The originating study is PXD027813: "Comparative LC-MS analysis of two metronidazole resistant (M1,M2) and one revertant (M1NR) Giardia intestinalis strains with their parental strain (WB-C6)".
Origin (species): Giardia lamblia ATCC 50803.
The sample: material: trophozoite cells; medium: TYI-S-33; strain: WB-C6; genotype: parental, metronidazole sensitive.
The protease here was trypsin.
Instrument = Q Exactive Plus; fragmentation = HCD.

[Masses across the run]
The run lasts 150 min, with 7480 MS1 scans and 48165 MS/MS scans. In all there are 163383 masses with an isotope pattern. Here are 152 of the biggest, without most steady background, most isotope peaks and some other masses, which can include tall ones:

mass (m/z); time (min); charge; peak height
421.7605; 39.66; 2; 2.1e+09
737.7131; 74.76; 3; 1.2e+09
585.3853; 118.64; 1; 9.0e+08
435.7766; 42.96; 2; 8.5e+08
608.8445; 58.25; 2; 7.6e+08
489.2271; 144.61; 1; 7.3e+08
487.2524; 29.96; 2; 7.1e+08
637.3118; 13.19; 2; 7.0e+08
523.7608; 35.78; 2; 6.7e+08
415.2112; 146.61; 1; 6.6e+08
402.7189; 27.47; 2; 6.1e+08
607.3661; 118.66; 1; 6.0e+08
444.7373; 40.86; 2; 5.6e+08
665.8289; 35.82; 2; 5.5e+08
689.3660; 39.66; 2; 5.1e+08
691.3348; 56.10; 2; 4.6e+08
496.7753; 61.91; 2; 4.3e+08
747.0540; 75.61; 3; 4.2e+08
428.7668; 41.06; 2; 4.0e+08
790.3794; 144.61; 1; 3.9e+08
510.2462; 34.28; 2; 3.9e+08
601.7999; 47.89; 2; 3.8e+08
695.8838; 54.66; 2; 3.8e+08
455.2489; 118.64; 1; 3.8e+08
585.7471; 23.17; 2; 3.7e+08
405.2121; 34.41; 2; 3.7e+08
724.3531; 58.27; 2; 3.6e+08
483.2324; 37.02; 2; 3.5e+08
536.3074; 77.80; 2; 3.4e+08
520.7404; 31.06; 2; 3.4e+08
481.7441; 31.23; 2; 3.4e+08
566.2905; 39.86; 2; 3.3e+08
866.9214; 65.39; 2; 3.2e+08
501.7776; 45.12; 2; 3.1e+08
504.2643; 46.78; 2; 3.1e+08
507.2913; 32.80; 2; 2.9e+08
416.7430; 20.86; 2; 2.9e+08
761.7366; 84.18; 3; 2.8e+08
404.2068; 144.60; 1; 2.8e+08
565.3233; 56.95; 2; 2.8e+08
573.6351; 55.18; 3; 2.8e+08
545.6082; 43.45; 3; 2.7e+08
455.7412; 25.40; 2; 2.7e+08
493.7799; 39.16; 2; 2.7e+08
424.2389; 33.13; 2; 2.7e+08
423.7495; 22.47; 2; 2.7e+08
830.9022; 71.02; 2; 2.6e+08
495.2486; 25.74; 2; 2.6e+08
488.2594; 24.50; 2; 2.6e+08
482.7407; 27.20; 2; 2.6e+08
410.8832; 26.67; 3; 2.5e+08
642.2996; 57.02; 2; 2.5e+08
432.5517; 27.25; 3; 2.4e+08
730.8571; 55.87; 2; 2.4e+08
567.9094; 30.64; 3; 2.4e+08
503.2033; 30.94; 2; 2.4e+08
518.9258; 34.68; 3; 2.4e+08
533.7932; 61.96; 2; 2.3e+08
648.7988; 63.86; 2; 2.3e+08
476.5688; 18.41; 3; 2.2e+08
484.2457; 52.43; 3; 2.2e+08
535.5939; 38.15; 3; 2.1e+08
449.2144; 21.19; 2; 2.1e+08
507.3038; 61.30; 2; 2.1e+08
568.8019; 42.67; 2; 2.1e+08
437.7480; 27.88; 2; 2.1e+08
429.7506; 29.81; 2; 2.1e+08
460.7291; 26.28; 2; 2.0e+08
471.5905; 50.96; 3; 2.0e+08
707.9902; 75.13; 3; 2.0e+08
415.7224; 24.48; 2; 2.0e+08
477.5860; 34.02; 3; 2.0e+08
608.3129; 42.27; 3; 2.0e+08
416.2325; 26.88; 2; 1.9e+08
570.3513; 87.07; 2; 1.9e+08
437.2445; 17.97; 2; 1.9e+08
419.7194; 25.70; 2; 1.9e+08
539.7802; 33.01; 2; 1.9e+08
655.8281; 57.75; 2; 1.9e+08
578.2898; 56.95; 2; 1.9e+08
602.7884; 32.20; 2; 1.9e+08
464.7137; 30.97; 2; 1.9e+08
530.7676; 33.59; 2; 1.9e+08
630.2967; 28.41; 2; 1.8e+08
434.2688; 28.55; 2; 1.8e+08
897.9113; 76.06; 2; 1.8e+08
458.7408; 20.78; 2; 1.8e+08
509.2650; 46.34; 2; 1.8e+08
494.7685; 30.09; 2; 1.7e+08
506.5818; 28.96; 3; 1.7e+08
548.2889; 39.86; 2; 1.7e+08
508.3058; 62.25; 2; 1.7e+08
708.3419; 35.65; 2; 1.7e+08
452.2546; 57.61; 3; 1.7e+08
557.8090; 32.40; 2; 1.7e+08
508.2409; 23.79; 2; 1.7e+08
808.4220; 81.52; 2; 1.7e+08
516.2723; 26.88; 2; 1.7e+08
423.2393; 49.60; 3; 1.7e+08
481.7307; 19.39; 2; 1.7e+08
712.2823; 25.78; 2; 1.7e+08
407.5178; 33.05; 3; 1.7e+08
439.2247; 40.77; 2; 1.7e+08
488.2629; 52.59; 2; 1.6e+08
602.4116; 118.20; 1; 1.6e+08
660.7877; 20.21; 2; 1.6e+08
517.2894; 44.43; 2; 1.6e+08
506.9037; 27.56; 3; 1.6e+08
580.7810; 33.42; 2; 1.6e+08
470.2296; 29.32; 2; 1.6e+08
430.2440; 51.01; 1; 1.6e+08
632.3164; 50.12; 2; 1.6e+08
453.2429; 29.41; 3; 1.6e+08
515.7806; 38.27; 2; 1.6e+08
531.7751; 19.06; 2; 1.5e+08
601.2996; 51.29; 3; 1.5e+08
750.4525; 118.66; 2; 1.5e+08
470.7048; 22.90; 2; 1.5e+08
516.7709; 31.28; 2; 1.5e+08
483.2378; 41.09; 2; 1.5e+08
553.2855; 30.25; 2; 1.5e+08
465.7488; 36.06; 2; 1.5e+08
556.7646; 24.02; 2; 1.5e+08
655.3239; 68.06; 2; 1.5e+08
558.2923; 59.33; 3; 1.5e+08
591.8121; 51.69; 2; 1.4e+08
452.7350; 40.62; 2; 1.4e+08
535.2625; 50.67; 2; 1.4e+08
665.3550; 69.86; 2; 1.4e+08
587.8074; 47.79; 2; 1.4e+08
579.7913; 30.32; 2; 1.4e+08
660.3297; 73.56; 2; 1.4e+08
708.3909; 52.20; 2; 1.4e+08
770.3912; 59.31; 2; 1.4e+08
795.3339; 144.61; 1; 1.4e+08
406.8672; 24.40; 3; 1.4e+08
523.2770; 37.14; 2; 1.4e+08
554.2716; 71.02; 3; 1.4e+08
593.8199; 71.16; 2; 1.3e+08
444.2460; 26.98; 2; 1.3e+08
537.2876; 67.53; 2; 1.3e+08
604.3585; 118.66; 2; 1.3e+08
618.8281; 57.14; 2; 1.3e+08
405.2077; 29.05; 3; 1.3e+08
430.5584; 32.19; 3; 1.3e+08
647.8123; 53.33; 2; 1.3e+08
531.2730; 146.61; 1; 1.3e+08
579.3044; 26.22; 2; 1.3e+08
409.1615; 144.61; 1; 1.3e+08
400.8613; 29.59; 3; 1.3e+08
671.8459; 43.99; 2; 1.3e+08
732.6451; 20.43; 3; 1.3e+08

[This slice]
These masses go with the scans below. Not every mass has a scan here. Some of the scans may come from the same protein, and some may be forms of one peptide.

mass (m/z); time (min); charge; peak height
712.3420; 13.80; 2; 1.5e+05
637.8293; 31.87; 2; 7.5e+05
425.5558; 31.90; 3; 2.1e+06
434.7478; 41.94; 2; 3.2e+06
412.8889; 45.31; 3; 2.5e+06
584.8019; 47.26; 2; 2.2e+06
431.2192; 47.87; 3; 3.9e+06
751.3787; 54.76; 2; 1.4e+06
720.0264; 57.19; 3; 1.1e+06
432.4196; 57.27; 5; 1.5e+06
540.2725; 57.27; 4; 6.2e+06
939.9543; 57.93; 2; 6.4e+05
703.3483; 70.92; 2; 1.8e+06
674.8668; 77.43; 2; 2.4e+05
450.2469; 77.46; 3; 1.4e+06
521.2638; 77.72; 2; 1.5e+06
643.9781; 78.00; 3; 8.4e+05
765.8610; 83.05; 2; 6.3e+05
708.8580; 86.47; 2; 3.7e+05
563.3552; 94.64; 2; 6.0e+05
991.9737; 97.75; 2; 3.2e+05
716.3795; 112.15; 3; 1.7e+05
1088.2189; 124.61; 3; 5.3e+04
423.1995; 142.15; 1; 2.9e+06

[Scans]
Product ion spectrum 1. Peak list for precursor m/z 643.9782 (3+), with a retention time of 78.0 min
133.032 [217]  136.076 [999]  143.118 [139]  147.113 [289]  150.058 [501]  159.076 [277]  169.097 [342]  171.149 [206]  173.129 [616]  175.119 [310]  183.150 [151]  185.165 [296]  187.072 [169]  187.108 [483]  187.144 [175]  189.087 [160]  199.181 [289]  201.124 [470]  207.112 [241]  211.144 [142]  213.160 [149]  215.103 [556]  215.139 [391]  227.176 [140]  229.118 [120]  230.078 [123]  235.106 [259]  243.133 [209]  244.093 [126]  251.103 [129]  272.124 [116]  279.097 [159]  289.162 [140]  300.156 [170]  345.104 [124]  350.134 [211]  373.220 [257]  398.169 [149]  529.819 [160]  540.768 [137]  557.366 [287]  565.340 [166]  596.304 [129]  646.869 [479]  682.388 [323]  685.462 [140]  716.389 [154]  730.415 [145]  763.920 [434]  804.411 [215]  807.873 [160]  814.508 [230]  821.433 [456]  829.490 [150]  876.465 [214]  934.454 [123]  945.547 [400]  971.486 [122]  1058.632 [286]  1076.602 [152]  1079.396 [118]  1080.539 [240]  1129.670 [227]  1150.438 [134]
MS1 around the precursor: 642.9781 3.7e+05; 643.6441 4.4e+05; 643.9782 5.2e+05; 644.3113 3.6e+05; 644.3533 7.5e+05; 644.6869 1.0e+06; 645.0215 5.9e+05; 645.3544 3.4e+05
Call: no peptide assigned

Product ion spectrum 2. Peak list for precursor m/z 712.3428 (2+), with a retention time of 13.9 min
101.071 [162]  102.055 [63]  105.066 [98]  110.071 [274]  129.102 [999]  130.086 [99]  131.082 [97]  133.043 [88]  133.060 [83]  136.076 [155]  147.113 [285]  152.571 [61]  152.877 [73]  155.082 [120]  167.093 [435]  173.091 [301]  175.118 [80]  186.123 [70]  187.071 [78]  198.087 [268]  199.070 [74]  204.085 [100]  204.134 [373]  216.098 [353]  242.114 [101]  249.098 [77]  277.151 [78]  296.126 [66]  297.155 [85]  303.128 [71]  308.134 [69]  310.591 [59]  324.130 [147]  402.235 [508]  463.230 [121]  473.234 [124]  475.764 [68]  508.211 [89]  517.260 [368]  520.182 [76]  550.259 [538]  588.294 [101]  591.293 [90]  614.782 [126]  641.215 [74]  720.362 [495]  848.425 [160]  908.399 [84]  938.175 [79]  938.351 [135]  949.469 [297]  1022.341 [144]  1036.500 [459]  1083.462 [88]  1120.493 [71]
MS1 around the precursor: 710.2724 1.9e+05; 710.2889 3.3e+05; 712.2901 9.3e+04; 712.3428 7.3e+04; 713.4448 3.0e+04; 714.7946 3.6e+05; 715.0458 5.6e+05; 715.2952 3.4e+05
Call: ATSQSTQGISSSNR 99%
Protein: Uncharacterized protein (GL50803_0010027, A8BSF4)
Matched peaks: 101.07 Imm-Q; 155.08 b2-H2O+; 173.09 b2+; 175.12 y1+; 242.11 b3-H2O+; 303.13 internal SQS; 463.23 y4+; 550.26 y5+; 720.36 y7+; 848.43 y8+; 949.47 y9+; 1036.50 y10+

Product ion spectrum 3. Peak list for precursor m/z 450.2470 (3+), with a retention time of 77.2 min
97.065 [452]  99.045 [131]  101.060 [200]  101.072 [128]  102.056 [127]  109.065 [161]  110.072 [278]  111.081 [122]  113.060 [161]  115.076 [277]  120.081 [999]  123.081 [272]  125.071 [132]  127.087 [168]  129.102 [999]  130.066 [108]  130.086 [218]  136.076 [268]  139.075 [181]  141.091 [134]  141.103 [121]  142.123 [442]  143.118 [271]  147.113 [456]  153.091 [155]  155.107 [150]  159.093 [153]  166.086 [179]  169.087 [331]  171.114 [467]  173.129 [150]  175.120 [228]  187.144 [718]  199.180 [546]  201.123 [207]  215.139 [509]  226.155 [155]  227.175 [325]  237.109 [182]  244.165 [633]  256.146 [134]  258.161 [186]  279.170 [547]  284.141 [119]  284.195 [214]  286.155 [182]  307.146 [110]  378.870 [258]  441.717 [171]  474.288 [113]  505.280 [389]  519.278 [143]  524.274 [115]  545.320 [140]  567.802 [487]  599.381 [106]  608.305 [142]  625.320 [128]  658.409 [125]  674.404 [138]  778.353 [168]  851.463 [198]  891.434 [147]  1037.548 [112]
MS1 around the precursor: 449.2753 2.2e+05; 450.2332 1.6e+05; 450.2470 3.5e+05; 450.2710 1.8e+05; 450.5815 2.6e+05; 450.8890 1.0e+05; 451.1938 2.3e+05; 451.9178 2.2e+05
Call: ITPWDHIELPK 99%
Protein: Ubiquitin-like 1-activating enzyme E1A (GL50803_0010661, A8BBP6)
Matched peaks: 102.06 Imm-E; 110.07 Imm-H; 129.10 y1-H2O+; 130.09 y1-NH3+; 147.11 y1+; 159.09 Imm-W; 187.14 a2+; 215.14 b2+; 226.16 y2-H2O+; 244.17 y2+; 284.20 a3+; 378.87 y9+++; 519.28 y8++; 567.80 y9++; 599.38 y5+; 778.35 internal PWDHIE; 851.46 y7+; 1037.55 y8+

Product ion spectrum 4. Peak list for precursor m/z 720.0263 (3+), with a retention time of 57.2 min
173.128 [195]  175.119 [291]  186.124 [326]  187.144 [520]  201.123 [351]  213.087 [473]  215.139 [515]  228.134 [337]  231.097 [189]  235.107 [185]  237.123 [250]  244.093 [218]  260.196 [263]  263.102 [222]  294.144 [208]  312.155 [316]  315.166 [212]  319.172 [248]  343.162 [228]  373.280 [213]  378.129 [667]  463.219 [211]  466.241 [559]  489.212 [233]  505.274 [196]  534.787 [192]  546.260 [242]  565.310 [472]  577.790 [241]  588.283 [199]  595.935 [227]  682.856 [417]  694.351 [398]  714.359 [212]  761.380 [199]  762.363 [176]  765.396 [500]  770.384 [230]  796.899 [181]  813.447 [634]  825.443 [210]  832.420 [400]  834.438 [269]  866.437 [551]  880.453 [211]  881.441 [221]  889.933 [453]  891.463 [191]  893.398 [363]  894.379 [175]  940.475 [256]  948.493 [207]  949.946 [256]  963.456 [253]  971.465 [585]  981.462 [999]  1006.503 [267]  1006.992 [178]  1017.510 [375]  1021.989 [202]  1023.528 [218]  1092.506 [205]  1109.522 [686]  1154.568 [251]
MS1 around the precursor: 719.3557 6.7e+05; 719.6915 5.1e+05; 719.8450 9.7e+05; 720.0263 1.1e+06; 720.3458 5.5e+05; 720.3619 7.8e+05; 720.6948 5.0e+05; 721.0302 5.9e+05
Call: LTYDANNPIHHDFISTAAR via the M+2 peak 99%
Protein: Ubiquitin-like 1-activating enzyme E1A (GL50803_0010661, A8BBP6)
Matched peaks: 175.12 y1+; 187.14 a2+; 215.14 b2+; 463.22 internal DFIS; 505.27 y5+; 546.26 b5-H2O+; 577.79 y10++; 682.86 y12++; 796.90 y14++; 832.42 y15++; 880.45 y8+; 889.93 y16++; 971.47 y17++; 1017.51 y9+; 1021.99 y18++; 1154.57 y10+

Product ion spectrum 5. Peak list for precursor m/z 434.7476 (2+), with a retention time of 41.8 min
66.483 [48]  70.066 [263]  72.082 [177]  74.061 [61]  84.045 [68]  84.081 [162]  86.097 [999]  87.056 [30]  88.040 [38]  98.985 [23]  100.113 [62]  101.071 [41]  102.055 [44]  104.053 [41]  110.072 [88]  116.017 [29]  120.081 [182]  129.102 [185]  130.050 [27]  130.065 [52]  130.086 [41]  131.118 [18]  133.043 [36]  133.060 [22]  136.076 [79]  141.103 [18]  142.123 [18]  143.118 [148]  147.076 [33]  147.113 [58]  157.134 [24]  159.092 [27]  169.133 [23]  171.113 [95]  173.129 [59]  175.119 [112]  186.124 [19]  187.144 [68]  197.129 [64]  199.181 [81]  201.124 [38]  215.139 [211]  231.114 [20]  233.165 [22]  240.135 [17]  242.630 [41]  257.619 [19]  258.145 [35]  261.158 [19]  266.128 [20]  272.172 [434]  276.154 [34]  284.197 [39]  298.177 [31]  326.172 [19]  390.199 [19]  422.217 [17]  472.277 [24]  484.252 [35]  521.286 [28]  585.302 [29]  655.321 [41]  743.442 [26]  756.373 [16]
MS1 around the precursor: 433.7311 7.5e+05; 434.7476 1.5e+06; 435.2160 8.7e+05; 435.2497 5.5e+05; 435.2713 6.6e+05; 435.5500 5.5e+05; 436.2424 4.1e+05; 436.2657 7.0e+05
Call: GLLTPDPR 95%
Protein: Serine/threonine-protein kinase PLK (plk, A8BPK8)
Matched peaks: 70.07 Imm-P; 74.06 Imm-T; 86.10 Imm-L/I; 88.04 Imm-D; 143.12 a2+; 171.11 b2+; 175.12 y1+; 187.14 internal LT-CO; 197.13 internal LT-H2O; 215.14 internal LT; 242.63 y4++; 272.17 y2+; 284.20 b3+; 484.25 y4+; 585.30 y5+

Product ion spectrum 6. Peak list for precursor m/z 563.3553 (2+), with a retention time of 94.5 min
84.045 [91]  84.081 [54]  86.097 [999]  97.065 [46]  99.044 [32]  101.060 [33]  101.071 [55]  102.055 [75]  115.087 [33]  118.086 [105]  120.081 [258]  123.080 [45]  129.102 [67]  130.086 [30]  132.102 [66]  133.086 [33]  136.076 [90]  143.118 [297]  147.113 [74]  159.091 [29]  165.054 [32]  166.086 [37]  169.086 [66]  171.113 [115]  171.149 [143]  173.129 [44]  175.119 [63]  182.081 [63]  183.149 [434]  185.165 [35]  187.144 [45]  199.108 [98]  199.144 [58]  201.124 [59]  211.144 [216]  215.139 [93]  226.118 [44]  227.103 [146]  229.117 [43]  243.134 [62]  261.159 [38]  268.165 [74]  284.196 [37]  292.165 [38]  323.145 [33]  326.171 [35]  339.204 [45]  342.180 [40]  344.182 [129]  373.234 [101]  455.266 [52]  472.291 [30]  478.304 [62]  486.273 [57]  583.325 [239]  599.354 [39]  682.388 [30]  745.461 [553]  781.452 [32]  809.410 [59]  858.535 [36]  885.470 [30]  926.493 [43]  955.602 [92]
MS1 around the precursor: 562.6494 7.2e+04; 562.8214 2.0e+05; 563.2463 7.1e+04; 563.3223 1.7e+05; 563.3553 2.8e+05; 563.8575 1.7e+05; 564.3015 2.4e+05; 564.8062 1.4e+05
Call: GLPLPQLFLK 99%
Protein: Serine/threonine-protein kinase PLK (plk, A8BPK8)
Matched peaks: 84.05 Imm-Q-NH3; 84.08 Imm-K-NH3; 86.10 Imm-L/I; 101.07 Imm-Q; 120.08 Imm-F; 129.10 y1-H2O+; 130.09 y1-NH3+; 143.12 a2+; 147.11 y1+; 171.11 b2+; 183.15 internal LP-CO; 211.14 internal LP; 226.12 internal PQ; 261.16 internal LF; 268.17 b3+; 339.20 internal LPQ; 373.23 y6++; 478.30 b5+; 486.27 internal PQLF; 599.35 internal PQLFL; 745.46 y6+; 955.60 y8+

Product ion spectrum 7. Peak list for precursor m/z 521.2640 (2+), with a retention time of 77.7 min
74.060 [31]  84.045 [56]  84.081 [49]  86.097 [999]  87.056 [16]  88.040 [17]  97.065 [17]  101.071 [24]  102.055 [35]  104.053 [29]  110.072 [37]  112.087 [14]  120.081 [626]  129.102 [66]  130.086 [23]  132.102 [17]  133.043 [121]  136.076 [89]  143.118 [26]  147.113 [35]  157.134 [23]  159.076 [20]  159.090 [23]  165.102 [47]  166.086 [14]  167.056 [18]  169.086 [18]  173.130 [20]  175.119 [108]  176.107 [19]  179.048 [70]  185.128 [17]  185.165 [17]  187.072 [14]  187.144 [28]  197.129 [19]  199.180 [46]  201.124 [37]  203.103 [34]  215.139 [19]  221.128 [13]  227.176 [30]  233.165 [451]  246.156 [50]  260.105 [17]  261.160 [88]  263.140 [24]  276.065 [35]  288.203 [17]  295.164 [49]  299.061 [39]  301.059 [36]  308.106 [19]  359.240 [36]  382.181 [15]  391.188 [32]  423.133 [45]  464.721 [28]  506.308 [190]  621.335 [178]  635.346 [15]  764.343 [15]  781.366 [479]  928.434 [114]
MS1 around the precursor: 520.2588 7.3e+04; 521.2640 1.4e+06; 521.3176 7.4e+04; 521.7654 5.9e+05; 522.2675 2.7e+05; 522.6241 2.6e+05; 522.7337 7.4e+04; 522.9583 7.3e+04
Call: LFC(cam)DFLAR 99%
Protein: Ubiquitin-like 1-activating enzyme E1A (GL50803_0010661, A8BBP6)
Matched peaks: 86.10 Imm-L/I; 88.04 Imm-D; 112.09 Imm-R-NH3; 120.08 Imm-F; 133.04 Imm-C(cam); 157.13 internal LA-CO; 175.12 y1+; 185.13 internal LA; 233.17 a2+; 246.16 y2+; 261.16 b2+; 276.07 internal C(cam)D; 308.11 internal FC(cam); 359.24 y3+; 382.18 y6-H2O++; 391.19 y6++; 423.13 internal FC(cam)D; 464.72 y7++; 506.31 y4+; 621.34 y5+; 764.34 y6-NH3+; 781.37 y6+; 928.43 y7+

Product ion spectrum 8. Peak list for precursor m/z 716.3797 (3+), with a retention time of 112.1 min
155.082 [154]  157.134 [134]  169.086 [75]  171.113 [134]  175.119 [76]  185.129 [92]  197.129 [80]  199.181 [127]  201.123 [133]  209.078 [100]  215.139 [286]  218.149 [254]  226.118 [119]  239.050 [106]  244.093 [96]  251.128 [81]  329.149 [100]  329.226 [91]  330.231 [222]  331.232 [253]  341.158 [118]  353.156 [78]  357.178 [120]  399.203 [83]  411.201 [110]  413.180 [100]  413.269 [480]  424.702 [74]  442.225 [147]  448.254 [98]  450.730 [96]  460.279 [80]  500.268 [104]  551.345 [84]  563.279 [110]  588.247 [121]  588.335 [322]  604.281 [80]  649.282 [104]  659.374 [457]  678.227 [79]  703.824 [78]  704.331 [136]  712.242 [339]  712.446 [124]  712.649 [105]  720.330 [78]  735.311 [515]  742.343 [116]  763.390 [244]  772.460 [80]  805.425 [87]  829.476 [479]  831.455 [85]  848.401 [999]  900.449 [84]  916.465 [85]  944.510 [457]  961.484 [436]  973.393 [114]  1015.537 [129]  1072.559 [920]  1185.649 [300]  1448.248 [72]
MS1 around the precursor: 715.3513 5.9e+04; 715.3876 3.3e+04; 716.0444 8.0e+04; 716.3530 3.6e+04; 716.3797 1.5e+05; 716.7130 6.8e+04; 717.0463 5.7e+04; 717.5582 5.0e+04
Call: MQQAEFLIIGADGLAQEIAK via the M+1 peak 99%
Protein: Ubiquitin-like 1-activating enzyme E1A (GL50803_0010661, A8BBP6)
Matched peaks: 157.13 internal LA-CO; 171.11 internal IG; 185.13 internal LA; 201.12 y2-NH3+; 218.15 y2+; 244.09 internal GAD; 331.23 y3+; 357.18 internal IGAD; 460.28 y4+; 588.25 b5+; 588.34 y5+; 659.37 y6+; 735.31 b6+; 772.46 y7+; 829.48 y8+; 848.40 b7+; 944.51 y9+; 961.48 b8+; 1015.54 y10+; 1072.56 y11+; 1185.65 y12+

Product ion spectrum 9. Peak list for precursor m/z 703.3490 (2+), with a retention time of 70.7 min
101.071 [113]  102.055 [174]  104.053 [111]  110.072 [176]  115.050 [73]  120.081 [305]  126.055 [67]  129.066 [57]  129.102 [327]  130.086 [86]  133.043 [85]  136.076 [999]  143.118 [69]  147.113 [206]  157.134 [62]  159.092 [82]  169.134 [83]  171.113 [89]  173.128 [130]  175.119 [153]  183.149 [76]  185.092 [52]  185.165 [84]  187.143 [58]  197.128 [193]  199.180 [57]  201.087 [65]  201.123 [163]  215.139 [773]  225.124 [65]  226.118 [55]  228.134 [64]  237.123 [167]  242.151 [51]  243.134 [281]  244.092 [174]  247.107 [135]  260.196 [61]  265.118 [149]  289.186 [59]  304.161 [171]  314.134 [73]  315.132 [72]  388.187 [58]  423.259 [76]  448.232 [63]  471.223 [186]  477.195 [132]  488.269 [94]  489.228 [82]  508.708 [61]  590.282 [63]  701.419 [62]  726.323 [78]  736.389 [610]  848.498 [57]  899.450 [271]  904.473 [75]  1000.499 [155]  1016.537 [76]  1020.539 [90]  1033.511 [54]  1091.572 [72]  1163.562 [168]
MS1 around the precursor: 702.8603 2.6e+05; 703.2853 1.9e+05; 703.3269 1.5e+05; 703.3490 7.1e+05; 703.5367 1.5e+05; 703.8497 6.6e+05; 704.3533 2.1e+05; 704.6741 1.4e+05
Call: EIYTYPSEYLK 99%
Protein: Serine/threonine-protein kinase PLK (plk, A8BPK8)
Matched peaks: 102.06 a1+; 129.10 y1-H2O+; 130.09 y1-NH3+; 136.08 Imm-Y; 147.11 y1+; 185.09 internal PS; 215.14 a2+; 225.12 b2-H2O+; 237.12 internal YT-CO; 243.13 b2+; 247.11 internal YT-H2O; 260.20 y2+; 265.12 internal YT; 314.13 internal PSE; 388.19 b3-H2O+; 423.26 y3+; 477.20 internal YPSE; 590.28 internal PSEYL; 736.39 y6+; 899.45 y7+; 1000.50 y8+; 1163.56 y9+

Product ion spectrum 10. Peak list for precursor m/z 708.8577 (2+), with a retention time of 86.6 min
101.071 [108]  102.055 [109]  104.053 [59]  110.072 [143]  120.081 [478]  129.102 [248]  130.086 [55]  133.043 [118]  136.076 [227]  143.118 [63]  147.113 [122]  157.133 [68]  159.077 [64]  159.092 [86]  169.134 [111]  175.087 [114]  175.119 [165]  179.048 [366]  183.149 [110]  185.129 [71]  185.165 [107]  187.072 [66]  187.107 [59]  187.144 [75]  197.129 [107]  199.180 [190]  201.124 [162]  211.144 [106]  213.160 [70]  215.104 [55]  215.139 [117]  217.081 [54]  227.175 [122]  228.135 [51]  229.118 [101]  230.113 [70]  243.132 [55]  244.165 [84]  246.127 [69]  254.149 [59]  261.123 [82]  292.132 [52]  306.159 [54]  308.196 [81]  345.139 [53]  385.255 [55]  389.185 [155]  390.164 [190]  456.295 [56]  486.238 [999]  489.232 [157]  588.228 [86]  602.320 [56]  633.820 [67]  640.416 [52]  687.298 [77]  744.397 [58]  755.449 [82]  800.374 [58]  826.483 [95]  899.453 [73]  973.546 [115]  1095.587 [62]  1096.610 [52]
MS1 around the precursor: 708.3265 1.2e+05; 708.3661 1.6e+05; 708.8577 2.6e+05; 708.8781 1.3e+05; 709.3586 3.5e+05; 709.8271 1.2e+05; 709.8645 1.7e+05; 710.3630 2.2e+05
Call: IISEPYEVPPLC(cam) 80%
Protein: Serine/threonine-protein kinase PLK (plk, A8BPK8), if the peptide is right
Matched peaks: 102.06 Imm-E; 133.04 Imm-C(cam); 136.08 Imm-Y; 179.05 y1+; 199.18 a2+; 227.18 b2+; 292.13 y2+; 308.20 internal PPL; 389.19 y3+; 390.16 internal EPY; 486.24 y4+; 489.23 internal PYEV

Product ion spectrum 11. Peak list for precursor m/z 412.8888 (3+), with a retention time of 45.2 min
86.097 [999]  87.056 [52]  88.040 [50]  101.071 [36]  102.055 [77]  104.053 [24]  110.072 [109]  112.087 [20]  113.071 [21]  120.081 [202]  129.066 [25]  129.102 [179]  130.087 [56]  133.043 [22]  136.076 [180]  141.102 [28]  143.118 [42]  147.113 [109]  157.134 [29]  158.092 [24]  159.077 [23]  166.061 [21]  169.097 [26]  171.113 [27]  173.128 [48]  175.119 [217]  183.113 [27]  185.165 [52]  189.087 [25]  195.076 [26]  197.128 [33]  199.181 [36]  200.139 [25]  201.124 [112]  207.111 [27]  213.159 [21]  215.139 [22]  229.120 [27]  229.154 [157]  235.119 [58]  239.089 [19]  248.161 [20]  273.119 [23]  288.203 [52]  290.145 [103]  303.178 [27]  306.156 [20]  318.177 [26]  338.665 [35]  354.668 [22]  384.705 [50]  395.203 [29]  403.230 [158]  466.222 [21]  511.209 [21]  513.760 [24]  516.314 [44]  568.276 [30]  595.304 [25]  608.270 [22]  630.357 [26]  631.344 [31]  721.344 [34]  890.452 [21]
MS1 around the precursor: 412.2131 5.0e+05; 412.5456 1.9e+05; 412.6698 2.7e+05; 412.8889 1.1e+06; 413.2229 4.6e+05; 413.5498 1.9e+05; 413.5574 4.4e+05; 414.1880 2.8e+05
Call: LPHC(cam)VNIIDR 99%
Protein: Ubiquitin-like 1-activating enzyme E1A (GL50803_0010661, A8BBP6)
Matched peaks: 86.10 Imm-L/I; 87.06 Imm-N; 88.04 Imm-D; 110.07 Imm-H; 112.09 Imm-R-NH3; 133.04 Imm-C(cam); 158.09 y1-NH3+; 175.12 y1+; 201.12 internal ID-CO; 229.12 internal ID; 235.12 internal PH; 273.12 y2-NH3+; 290.15 y2+; 403.23 y3+; 511.21 internal HC(cam)VN; 513.76 y8++; 516.31 y4+; 630.36 y5+; 721.34 b6+

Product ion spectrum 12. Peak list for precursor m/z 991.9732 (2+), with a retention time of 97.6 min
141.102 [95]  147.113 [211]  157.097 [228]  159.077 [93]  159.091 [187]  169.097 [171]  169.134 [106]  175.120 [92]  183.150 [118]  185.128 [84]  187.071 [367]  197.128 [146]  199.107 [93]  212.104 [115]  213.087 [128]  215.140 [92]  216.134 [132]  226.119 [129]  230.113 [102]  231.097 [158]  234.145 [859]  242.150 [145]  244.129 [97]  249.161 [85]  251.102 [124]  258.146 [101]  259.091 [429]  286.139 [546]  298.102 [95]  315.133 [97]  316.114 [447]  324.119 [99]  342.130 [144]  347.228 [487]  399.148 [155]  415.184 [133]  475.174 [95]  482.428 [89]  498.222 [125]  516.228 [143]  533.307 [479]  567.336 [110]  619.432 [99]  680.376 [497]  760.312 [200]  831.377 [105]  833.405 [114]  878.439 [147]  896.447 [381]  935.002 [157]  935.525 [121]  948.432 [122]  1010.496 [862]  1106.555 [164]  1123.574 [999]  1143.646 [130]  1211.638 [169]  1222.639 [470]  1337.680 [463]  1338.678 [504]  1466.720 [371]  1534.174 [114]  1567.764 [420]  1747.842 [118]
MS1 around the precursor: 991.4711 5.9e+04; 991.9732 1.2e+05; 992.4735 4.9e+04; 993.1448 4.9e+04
Call: VGEETEDVLNSEFWLSK via the M+1 peak 99%
Protein: Ubiquitin-like 1-activating enzyme E1A (GL50803_0010661, A8BBP6)
Matched peaks: 147.11 y1+; 157.10 b2+; 159.08 internal GE-CO; 159.09 Imm-W; 187.07 internal GE; 213.09 internal ET-H2O; 216.13 y2-H2O+; 231.10 internal ET; 234.15 y2+; 258.15 a3+; 259.09 internal EE; 286.14 b3+; 298.10 internal GEE-H2O; 316.11 internal GEE; 347.23 y3+; 415.18 b4+; 498.22 b5-H2O+; 516.23 b5+; 533.31 y4+; 680.38 y5+; 878.44 y7-H2O+; 896.45 y7+; 1010.50 y8+; 1106.56 y9-NH3+; 1123.57 y9+; 1222.64 y10+; 1337.68 y11+; 1338.68 y11+ iso1; 1466.72 y12+; 1567.76 y13+

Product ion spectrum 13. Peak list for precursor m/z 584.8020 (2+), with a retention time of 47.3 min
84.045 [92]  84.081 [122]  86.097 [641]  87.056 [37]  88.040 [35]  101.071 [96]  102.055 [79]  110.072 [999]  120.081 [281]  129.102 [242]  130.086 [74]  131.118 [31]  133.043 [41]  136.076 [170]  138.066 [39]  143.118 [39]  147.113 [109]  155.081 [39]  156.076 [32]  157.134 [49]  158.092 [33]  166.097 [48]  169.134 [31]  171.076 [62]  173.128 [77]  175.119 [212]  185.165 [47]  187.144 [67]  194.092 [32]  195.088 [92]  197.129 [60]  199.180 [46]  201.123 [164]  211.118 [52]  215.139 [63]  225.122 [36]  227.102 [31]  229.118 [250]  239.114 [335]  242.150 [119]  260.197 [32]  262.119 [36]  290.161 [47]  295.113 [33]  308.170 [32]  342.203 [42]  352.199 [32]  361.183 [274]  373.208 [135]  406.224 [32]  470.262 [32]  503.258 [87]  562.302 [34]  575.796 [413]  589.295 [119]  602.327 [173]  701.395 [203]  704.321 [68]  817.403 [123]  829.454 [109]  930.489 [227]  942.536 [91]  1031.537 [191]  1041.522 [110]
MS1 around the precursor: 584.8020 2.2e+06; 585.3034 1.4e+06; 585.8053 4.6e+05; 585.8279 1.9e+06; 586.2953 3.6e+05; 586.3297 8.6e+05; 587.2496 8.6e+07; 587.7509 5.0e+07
Call: HTILDIDGER 99%
Protein: Ubiquitin-like 1-activating enzyme E1A (GL50803_0010661, A8BBP6)
Matched peaks: 84.05 Imm-E-H2O; 86.10 Imm-L/I; 88.04 Imm-D; 102.06 Imm-E; 110.07 Imm-H; 158.09 y1-NH3+; 175.12 y1+; 187.14 internal TI-CO; 197.13 internal TI-H2O; 201.12 internal LD-CO; 211.12 a2+; 215.14 internal TI; 229.12 internal LD; 239.11 b2+; 342.20 internal ILD; 352.20 b3+; 361.18 y3+; 562.30 b5-H2O+; 575.80 p-H2O++; 589.30 y5+; 704.32 y6+; 817.40 y7+; 930.49 y8+; 1031.54 y9+

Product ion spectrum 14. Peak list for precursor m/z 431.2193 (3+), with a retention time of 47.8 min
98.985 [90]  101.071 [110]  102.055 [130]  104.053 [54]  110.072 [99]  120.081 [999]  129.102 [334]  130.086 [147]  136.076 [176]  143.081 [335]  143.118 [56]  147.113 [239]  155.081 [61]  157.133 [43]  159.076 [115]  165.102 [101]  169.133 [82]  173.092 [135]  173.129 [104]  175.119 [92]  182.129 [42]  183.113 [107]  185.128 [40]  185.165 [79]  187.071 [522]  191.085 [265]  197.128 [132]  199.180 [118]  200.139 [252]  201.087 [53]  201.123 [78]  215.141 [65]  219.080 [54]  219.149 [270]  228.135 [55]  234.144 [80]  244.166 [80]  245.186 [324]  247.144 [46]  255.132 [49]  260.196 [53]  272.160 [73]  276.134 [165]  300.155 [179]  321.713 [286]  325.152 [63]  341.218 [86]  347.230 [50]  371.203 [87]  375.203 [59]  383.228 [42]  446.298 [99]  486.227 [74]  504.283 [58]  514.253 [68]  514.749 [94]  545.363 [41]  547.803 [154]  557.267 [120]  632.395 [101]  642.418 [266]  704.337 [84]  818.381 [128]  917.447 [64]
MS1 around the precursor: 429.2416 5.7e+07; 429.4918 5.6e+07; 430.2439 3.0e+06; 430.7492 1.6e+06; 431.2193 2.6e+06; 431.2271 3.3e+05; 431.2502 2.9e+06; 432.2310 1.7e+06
Call: VFQVNFADHSK 99%
Protein: Serine/threonine-protein kinase PLK (plk, A8BPK8)
Matched peaks: 101.07 Imm-Q; 110.07 Imm-H; 120.08 Imm-F; 129.10 y1-H2O+; 130.09 y1-NH3+; 147.11 y1+; 219.15 a2+; 234.14 y2+; 247.14 b2+; 371.20 y3+; 375.20 b3+; 486.23 y4+; 514.25 y9-H2O++; 514.75 y9-NH3++; 557.27 y5+; 704.34 y6+; 818.38 y7+; 917.45 y8+

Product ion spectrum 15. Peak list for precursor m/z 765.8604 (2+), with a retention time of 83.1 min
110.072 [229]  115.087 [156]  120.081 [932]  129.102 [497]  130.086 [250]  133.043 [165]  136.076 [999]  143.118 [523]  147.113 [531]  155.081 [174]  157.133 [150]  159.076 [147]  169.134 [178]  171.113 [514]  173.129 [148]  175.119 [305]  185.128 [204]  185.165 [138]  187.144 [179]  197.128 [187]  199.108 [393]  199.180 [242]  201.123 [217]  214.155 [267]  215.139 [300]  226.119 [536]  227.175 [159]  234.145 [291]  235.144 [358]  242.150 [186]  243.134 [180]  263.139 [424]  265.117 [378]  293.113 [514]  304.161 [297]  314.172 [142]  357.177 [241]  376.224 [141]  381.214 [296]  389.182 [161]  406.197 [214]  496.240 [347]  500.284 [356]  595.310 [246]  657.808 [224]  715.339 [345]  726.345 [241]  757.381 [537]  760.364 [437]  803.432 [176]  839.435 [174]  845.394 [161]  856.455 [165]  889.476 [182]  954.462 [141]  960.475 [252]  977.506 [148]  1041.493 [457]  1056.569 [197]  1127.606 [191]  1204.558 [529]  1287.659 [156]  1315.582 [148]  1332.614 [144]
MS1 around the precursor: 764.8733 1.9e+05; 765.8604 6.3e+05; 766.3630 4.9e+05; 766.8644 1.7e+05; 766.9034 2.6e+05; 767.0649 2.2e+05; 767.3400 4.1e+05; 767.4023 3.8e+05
Call: TPQYSDLMVDFSK 99%
Protein: Ubiquitin-like 1-activating enzyme E1A (GL50803_0010661, A8BBP6)
Matched peaks: 120.08 Imm-F; 129.10 y1-H2O+; 130.09 y1-NH3+; 136.08 Imm-Y; 147.11 y1+; 171.11 a2+; 199.11 b2+; 234.15 y2+; 381.21 y3+; 389.18 internal PQY; 496.24 y4+; 595.31 y5+; 657.81 y11-H2O++; 715.34 y12++; 726.35 y6+; 839.44 y7+; 954.46 y8+; 1041.49 y9+; 1204.56 y10+; 1315.58 y11-NH3+; 1332.61 y11+

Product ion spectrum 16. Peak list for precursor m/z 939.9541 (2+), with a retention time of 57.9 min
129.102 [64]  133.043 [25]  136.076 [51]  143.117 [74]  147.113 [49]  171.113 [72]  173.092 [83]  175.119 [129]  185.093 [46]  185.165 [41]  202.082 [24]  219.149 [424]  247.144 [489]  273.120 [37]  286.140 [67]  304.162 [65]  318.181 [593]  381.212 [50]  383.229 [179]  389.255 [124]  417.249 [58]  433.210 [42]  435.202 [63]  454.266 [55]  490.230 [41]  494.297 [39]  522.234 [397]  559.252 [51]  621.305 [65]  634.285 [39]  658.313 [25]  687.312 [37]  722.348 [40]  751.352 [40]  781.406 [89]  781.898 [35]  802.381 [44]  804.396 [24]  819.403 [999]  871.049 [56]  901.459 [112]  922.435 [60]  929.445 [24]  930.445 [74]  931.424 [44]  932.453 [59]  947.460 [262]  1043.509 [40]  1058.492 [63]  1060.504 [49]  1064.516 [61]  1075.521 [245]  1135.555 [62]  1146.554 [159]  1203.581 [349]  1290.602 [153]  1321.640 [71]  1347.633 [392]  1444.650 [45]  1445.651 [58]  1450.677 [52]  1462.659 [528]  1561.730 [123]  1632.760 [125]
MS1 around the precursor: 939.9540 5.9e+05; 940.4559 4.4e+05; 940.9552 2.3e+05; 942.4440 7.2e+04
Call: FVAVDGSGAQQPTVSMER 99%
Protein: Ubiquitin-like 1-activating enzyme E1A (GL50803_0010661, A8BBP6)
Matched peaks: 143.12 internal VA-CO; 171.11 internal VA; 175.12 y1+; 202.08 internal GSG; 219.15 a2+; 247.14 b2+; 273.12 internal GSGA; 286.14 internal AVD; 304.16 y2+; 318.18 b3+; 389.26 a4+; 417.25 b4+; 435.20 y3+; 522.23 y4+; 621.31 y5+; 658.31 b7-H2O+; 722.35 y6+; 802.38 y7-NH3+; 804.40 b9+; 819.40 y7+; 929.45 y8-H2O+; 932.45 b10+; 947.46 y8+; 1058.49 y9-NH3+; 1060.50 b11+; 1075.52 y9+; 1146.55 y10+; 1203.58 y11+; 1290.60 y12+; 1347.63 y13+; 1444.65 y14-H2O+; 1445.65 y14-H2O+ iso1; 1462.66 y14+; 1561.73 y15+; 1632.76 y16+

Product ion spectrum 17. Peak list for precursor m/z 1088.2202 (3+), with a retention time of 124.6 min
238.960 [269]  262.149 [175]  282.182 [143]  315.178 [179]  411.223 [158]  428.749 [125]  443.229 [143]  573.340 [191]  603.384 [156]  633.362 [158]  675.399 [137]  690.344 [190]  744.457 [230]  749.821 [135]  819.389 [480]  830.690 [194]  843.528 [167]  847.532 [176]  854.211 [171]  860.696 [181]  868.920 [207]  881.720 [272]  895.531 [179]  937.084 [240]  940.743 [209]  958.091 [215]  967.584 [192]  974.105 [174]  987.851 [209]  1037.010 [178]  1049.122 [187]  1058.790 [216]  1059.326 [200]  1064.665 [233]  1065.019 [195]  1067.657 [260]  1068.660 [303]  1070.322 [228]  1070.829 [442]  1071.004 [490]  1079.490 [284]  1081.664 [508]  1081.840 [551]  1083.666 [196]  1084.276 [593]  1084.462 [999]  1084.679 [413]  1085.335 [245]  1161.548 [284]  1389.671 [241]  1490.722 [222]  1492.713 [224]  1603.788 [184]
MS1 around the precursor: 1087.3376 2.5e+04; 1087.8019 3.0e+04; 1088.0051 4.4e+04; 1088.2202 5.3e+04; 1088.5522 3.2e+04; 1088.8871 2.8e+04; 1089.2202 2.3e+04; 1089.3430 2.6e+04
Call: QFALIGAATDTQSLLELTDLDNIENSNLSR 90%
Protein: Ubiquitin-like 1-activating enzyme E1A (GL50803_0010661, A8BBP6)
Matched peaks: 262.15 y2+; 443.23 b4-NH3+; 573.34 b5+; 690.34 y6+; 819.39 y7+; 1161.55 y10+; 1389.67 y12+; 1490.72 y13+; 1603.79 y14+

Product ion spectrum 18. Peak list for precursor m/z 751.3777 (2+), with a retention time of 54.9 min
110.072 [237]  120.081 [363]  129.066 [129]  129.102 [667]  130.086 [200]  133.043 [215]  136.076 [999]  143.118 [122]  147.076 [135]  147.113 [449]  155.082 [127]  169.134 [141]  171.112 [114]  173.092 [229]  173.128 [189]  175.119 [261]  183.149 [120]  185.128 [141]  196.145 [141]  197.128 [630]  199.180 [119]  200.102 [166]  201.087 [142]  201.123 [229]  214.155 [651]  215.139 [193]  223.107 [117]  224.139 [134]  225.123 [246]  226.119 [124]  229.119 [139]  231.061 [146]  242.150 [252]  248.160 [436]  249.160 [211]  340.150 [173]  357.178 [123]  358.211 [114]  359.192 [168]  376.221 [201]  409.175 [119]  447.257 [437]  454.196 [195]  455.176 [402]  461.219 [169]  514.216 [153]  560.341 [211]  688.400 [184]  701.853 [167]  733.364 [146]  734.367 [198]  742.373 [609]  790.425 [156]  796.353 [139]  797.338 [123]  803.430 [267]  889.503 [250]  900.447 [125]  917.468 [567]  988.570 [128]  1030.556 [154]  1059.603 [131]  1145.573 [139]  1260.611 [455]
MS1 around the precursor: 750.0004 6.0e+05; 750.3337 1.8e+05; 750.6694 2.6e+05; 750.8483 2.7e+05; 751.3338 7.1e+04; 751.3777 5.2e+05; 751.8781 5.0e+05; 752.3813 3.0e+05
Call: QLDDLNDQLAQTK 99%
Protein: Uncharacterized protein (GL50803_0010027, A8BSF4)
Matched peaks: 129.10 y1-H2O+; 130.09 y1-NH3+; 147.11 y1+; 185.13 internal LA; 200.10 internal AQ; 201.12 internal LD-CO; 214.16 a2+; 224.14 b2-H2O+; 225.12 b2-NH3+; 229.12 internal LD; 231.06 internal DD; 242.15 b2+; 248.16 y2+; 340.15 b3-NH3+; 357.18 b3+; 358.21 y3-H2O+; 359.19 y3-NH3+; 376.22 y3+; 447.26 y4+; 454.20 b4-H2O+; 455.18 b4-NH3+; 560.34 y5+; 688.40 y6+; 742.37 p-H2O++; 796.35 b7-H2O+; 797.34 b7-NH3+; 803.43 y7+; 900.45 y8-NH3+; 917.47 y8+; 1030.56 y9+; 1145.57 y10+; 1260.61 y11+

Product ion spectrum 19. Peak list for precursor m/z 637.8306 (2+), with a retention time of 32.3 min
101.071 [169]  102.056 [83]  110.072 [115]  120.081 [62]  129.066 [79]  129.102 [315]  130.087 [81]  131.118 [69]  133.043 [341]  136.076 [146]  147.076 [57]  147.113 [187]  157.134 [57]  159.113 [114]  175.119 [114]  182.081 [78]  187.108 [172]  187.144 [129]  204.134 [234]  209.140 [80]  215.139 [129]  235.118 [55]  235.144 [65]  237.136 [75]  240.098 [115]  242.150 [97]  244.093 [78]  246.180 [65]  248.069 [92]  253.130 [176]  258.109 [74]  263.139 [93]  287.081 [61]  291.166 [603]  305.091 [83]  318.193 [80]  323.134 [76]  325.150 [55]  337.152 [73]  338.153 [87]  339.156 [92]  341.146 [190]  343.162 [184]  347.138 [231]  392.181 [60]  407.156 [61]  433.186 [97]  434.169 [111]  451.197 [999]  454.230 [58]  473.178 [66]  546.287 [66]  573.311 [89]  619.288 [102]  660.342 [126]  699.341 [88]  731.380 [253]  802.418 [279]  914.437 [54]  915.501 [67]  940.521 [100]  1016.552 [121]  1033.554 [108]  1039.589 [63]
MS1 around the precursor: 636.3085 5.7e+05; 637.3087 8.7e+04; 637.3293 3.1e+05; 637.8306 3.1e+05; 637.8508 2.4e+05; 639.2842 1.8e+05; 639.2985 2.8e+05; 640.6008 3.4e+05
Call: EQTLAASGNLNR via the M+1 peak 99%
Protein: Uncharacterized protein (GL50803_0010027, A8BSF4)
Matched peaks: 101.07 Imm-Q; 102.06 a1+; 175.12 y1+; 240.10 b2-H2O+; 258.11 b2+; 341.15 b3-H2O+; 454.23 b4-H2O+; 573.31 y5+; 660.34 y6+; 731.38 y7+; 802.42 y8+; 915.50 y9+; 1016.55 y10+

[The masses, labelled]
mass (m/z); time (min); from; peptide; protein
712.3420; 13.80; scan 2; ATSQSTQGISSSNR; Uncharacterized protein (A8BSF4)
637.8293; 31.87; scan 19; EQTLAASGNLNR via the M+1 peak; Uncharacterized protein (A8BSF4)
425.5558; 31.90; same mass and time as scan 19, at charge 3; EQTLAASGNLNR via the M+1 peak; Uncharacterized protein (A8BSF4)
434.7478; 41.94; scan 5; GLLTPDPR; plk
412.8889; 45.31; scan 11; LPHC(cam)VNIIDR; Ubiquitin-like 1-activating enzyme E1A (A8BBP6)
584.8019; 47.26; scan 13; HTILDIDGER; Ubiquitin-like 1-activating enzyme E1A (A8BBP6)
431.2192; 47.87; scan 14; VFQVNFADHSK; plk
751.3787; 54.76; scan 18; QLDDLNDQLAQTK; Uncharacterized protein (A8BSF4)
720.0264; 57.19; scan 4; LTYDANNPIHHDFISTAAR via the M+2 peak; Ubiquitin-like 1-activating enzyme E1A (A8BBP6)
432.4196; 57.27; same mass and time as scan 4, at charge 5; LTYDANNPIHHDFISTAAR via the M+2 peak; Ubiquitin-like 1-activating enzyme E1A (A8BBP6)
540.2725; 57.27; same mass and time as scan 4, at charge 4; LTYDANNPIHHDFISTAAR via the M+2 peak; Ubiquitin-like 1-activating enzyme E1A (A8BBP6)
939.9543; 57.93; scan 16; FVAVDGSGAQQPTVSMER; Ubiquitin-like 1-activating enzyme E1A (A8BBP6)
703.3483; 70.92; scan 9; EIYTYPSEYLK; plk
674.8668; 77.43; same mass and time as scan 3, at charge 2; ITPWDHIELPK; Ubiquitin-like 1-activating enzyme E1A (A8BBP6)
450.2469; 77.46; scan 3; ITPWDHIELPK; Ubiquitin-like 1-activating enzyme E1A (A8BBP6)
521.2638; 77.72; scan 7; LFC(cam)DFLAR; Ubiquitin-like 1-activating enzyme E1A (A8BBP6)
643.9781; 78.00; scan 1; not assigned; -
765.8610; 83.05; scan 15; TPQYSDLMVDFSK; Ubiquitin-like 1-activating enzyme E1A (A8BBP6)
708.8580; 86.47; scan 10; IISEPYEVPPLC(cam) (uncertain); plk, if the peptide is right
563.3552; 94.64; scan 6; GLPLPQLFLK; plk
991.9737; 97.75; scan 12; VGEETEDVLNSEFWLSK via the M+1 peak; Ubiquitin-like 1-activating enzyme E1A (A8BBP6)
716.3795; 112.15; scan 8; MQQAEFLIIGADGLAQEIAK via the M+1 peak; Ubiquitin-like 1-activating enzyme E1A (A8BBP6)
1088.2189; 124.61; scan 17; QFALIGAATDTQSLLELTDLDNIENSNLSR; Ubiquitin-like 1-activating enzyme E1A (A8BBP6)
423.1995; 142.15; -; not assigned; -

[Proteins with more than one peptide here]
- Scans 2, 18 and 19: 3 peptides of Uncharacterized protein (GL50803_0010027, A8BSF4). These scans cover residues 24-37, 147-159 and 174-185 of its 251 residues.
- Scans 3, 4, 7, 8, 11, 12, 13, 15, 16 and 17: 10 peptides of Ubiquitin-like 1-activating enzyme E1A (GL50803_0010661, A8BBP6). These scans cover residues 20-39, 154-171, 222-239, 314-326, 514-543, 580-596, 727-736, 783-801 and 1003-1013 of its 1092 residues.
- Scans 5, 6, 9 and 14: 4 peptides of Serine/threonine-protein kinase PLK (plk, A8BPK8). These scans cover residues 288-295, 556-565, 583-593 and 609-619 of its 678 residues. Scan 10 may belong here too.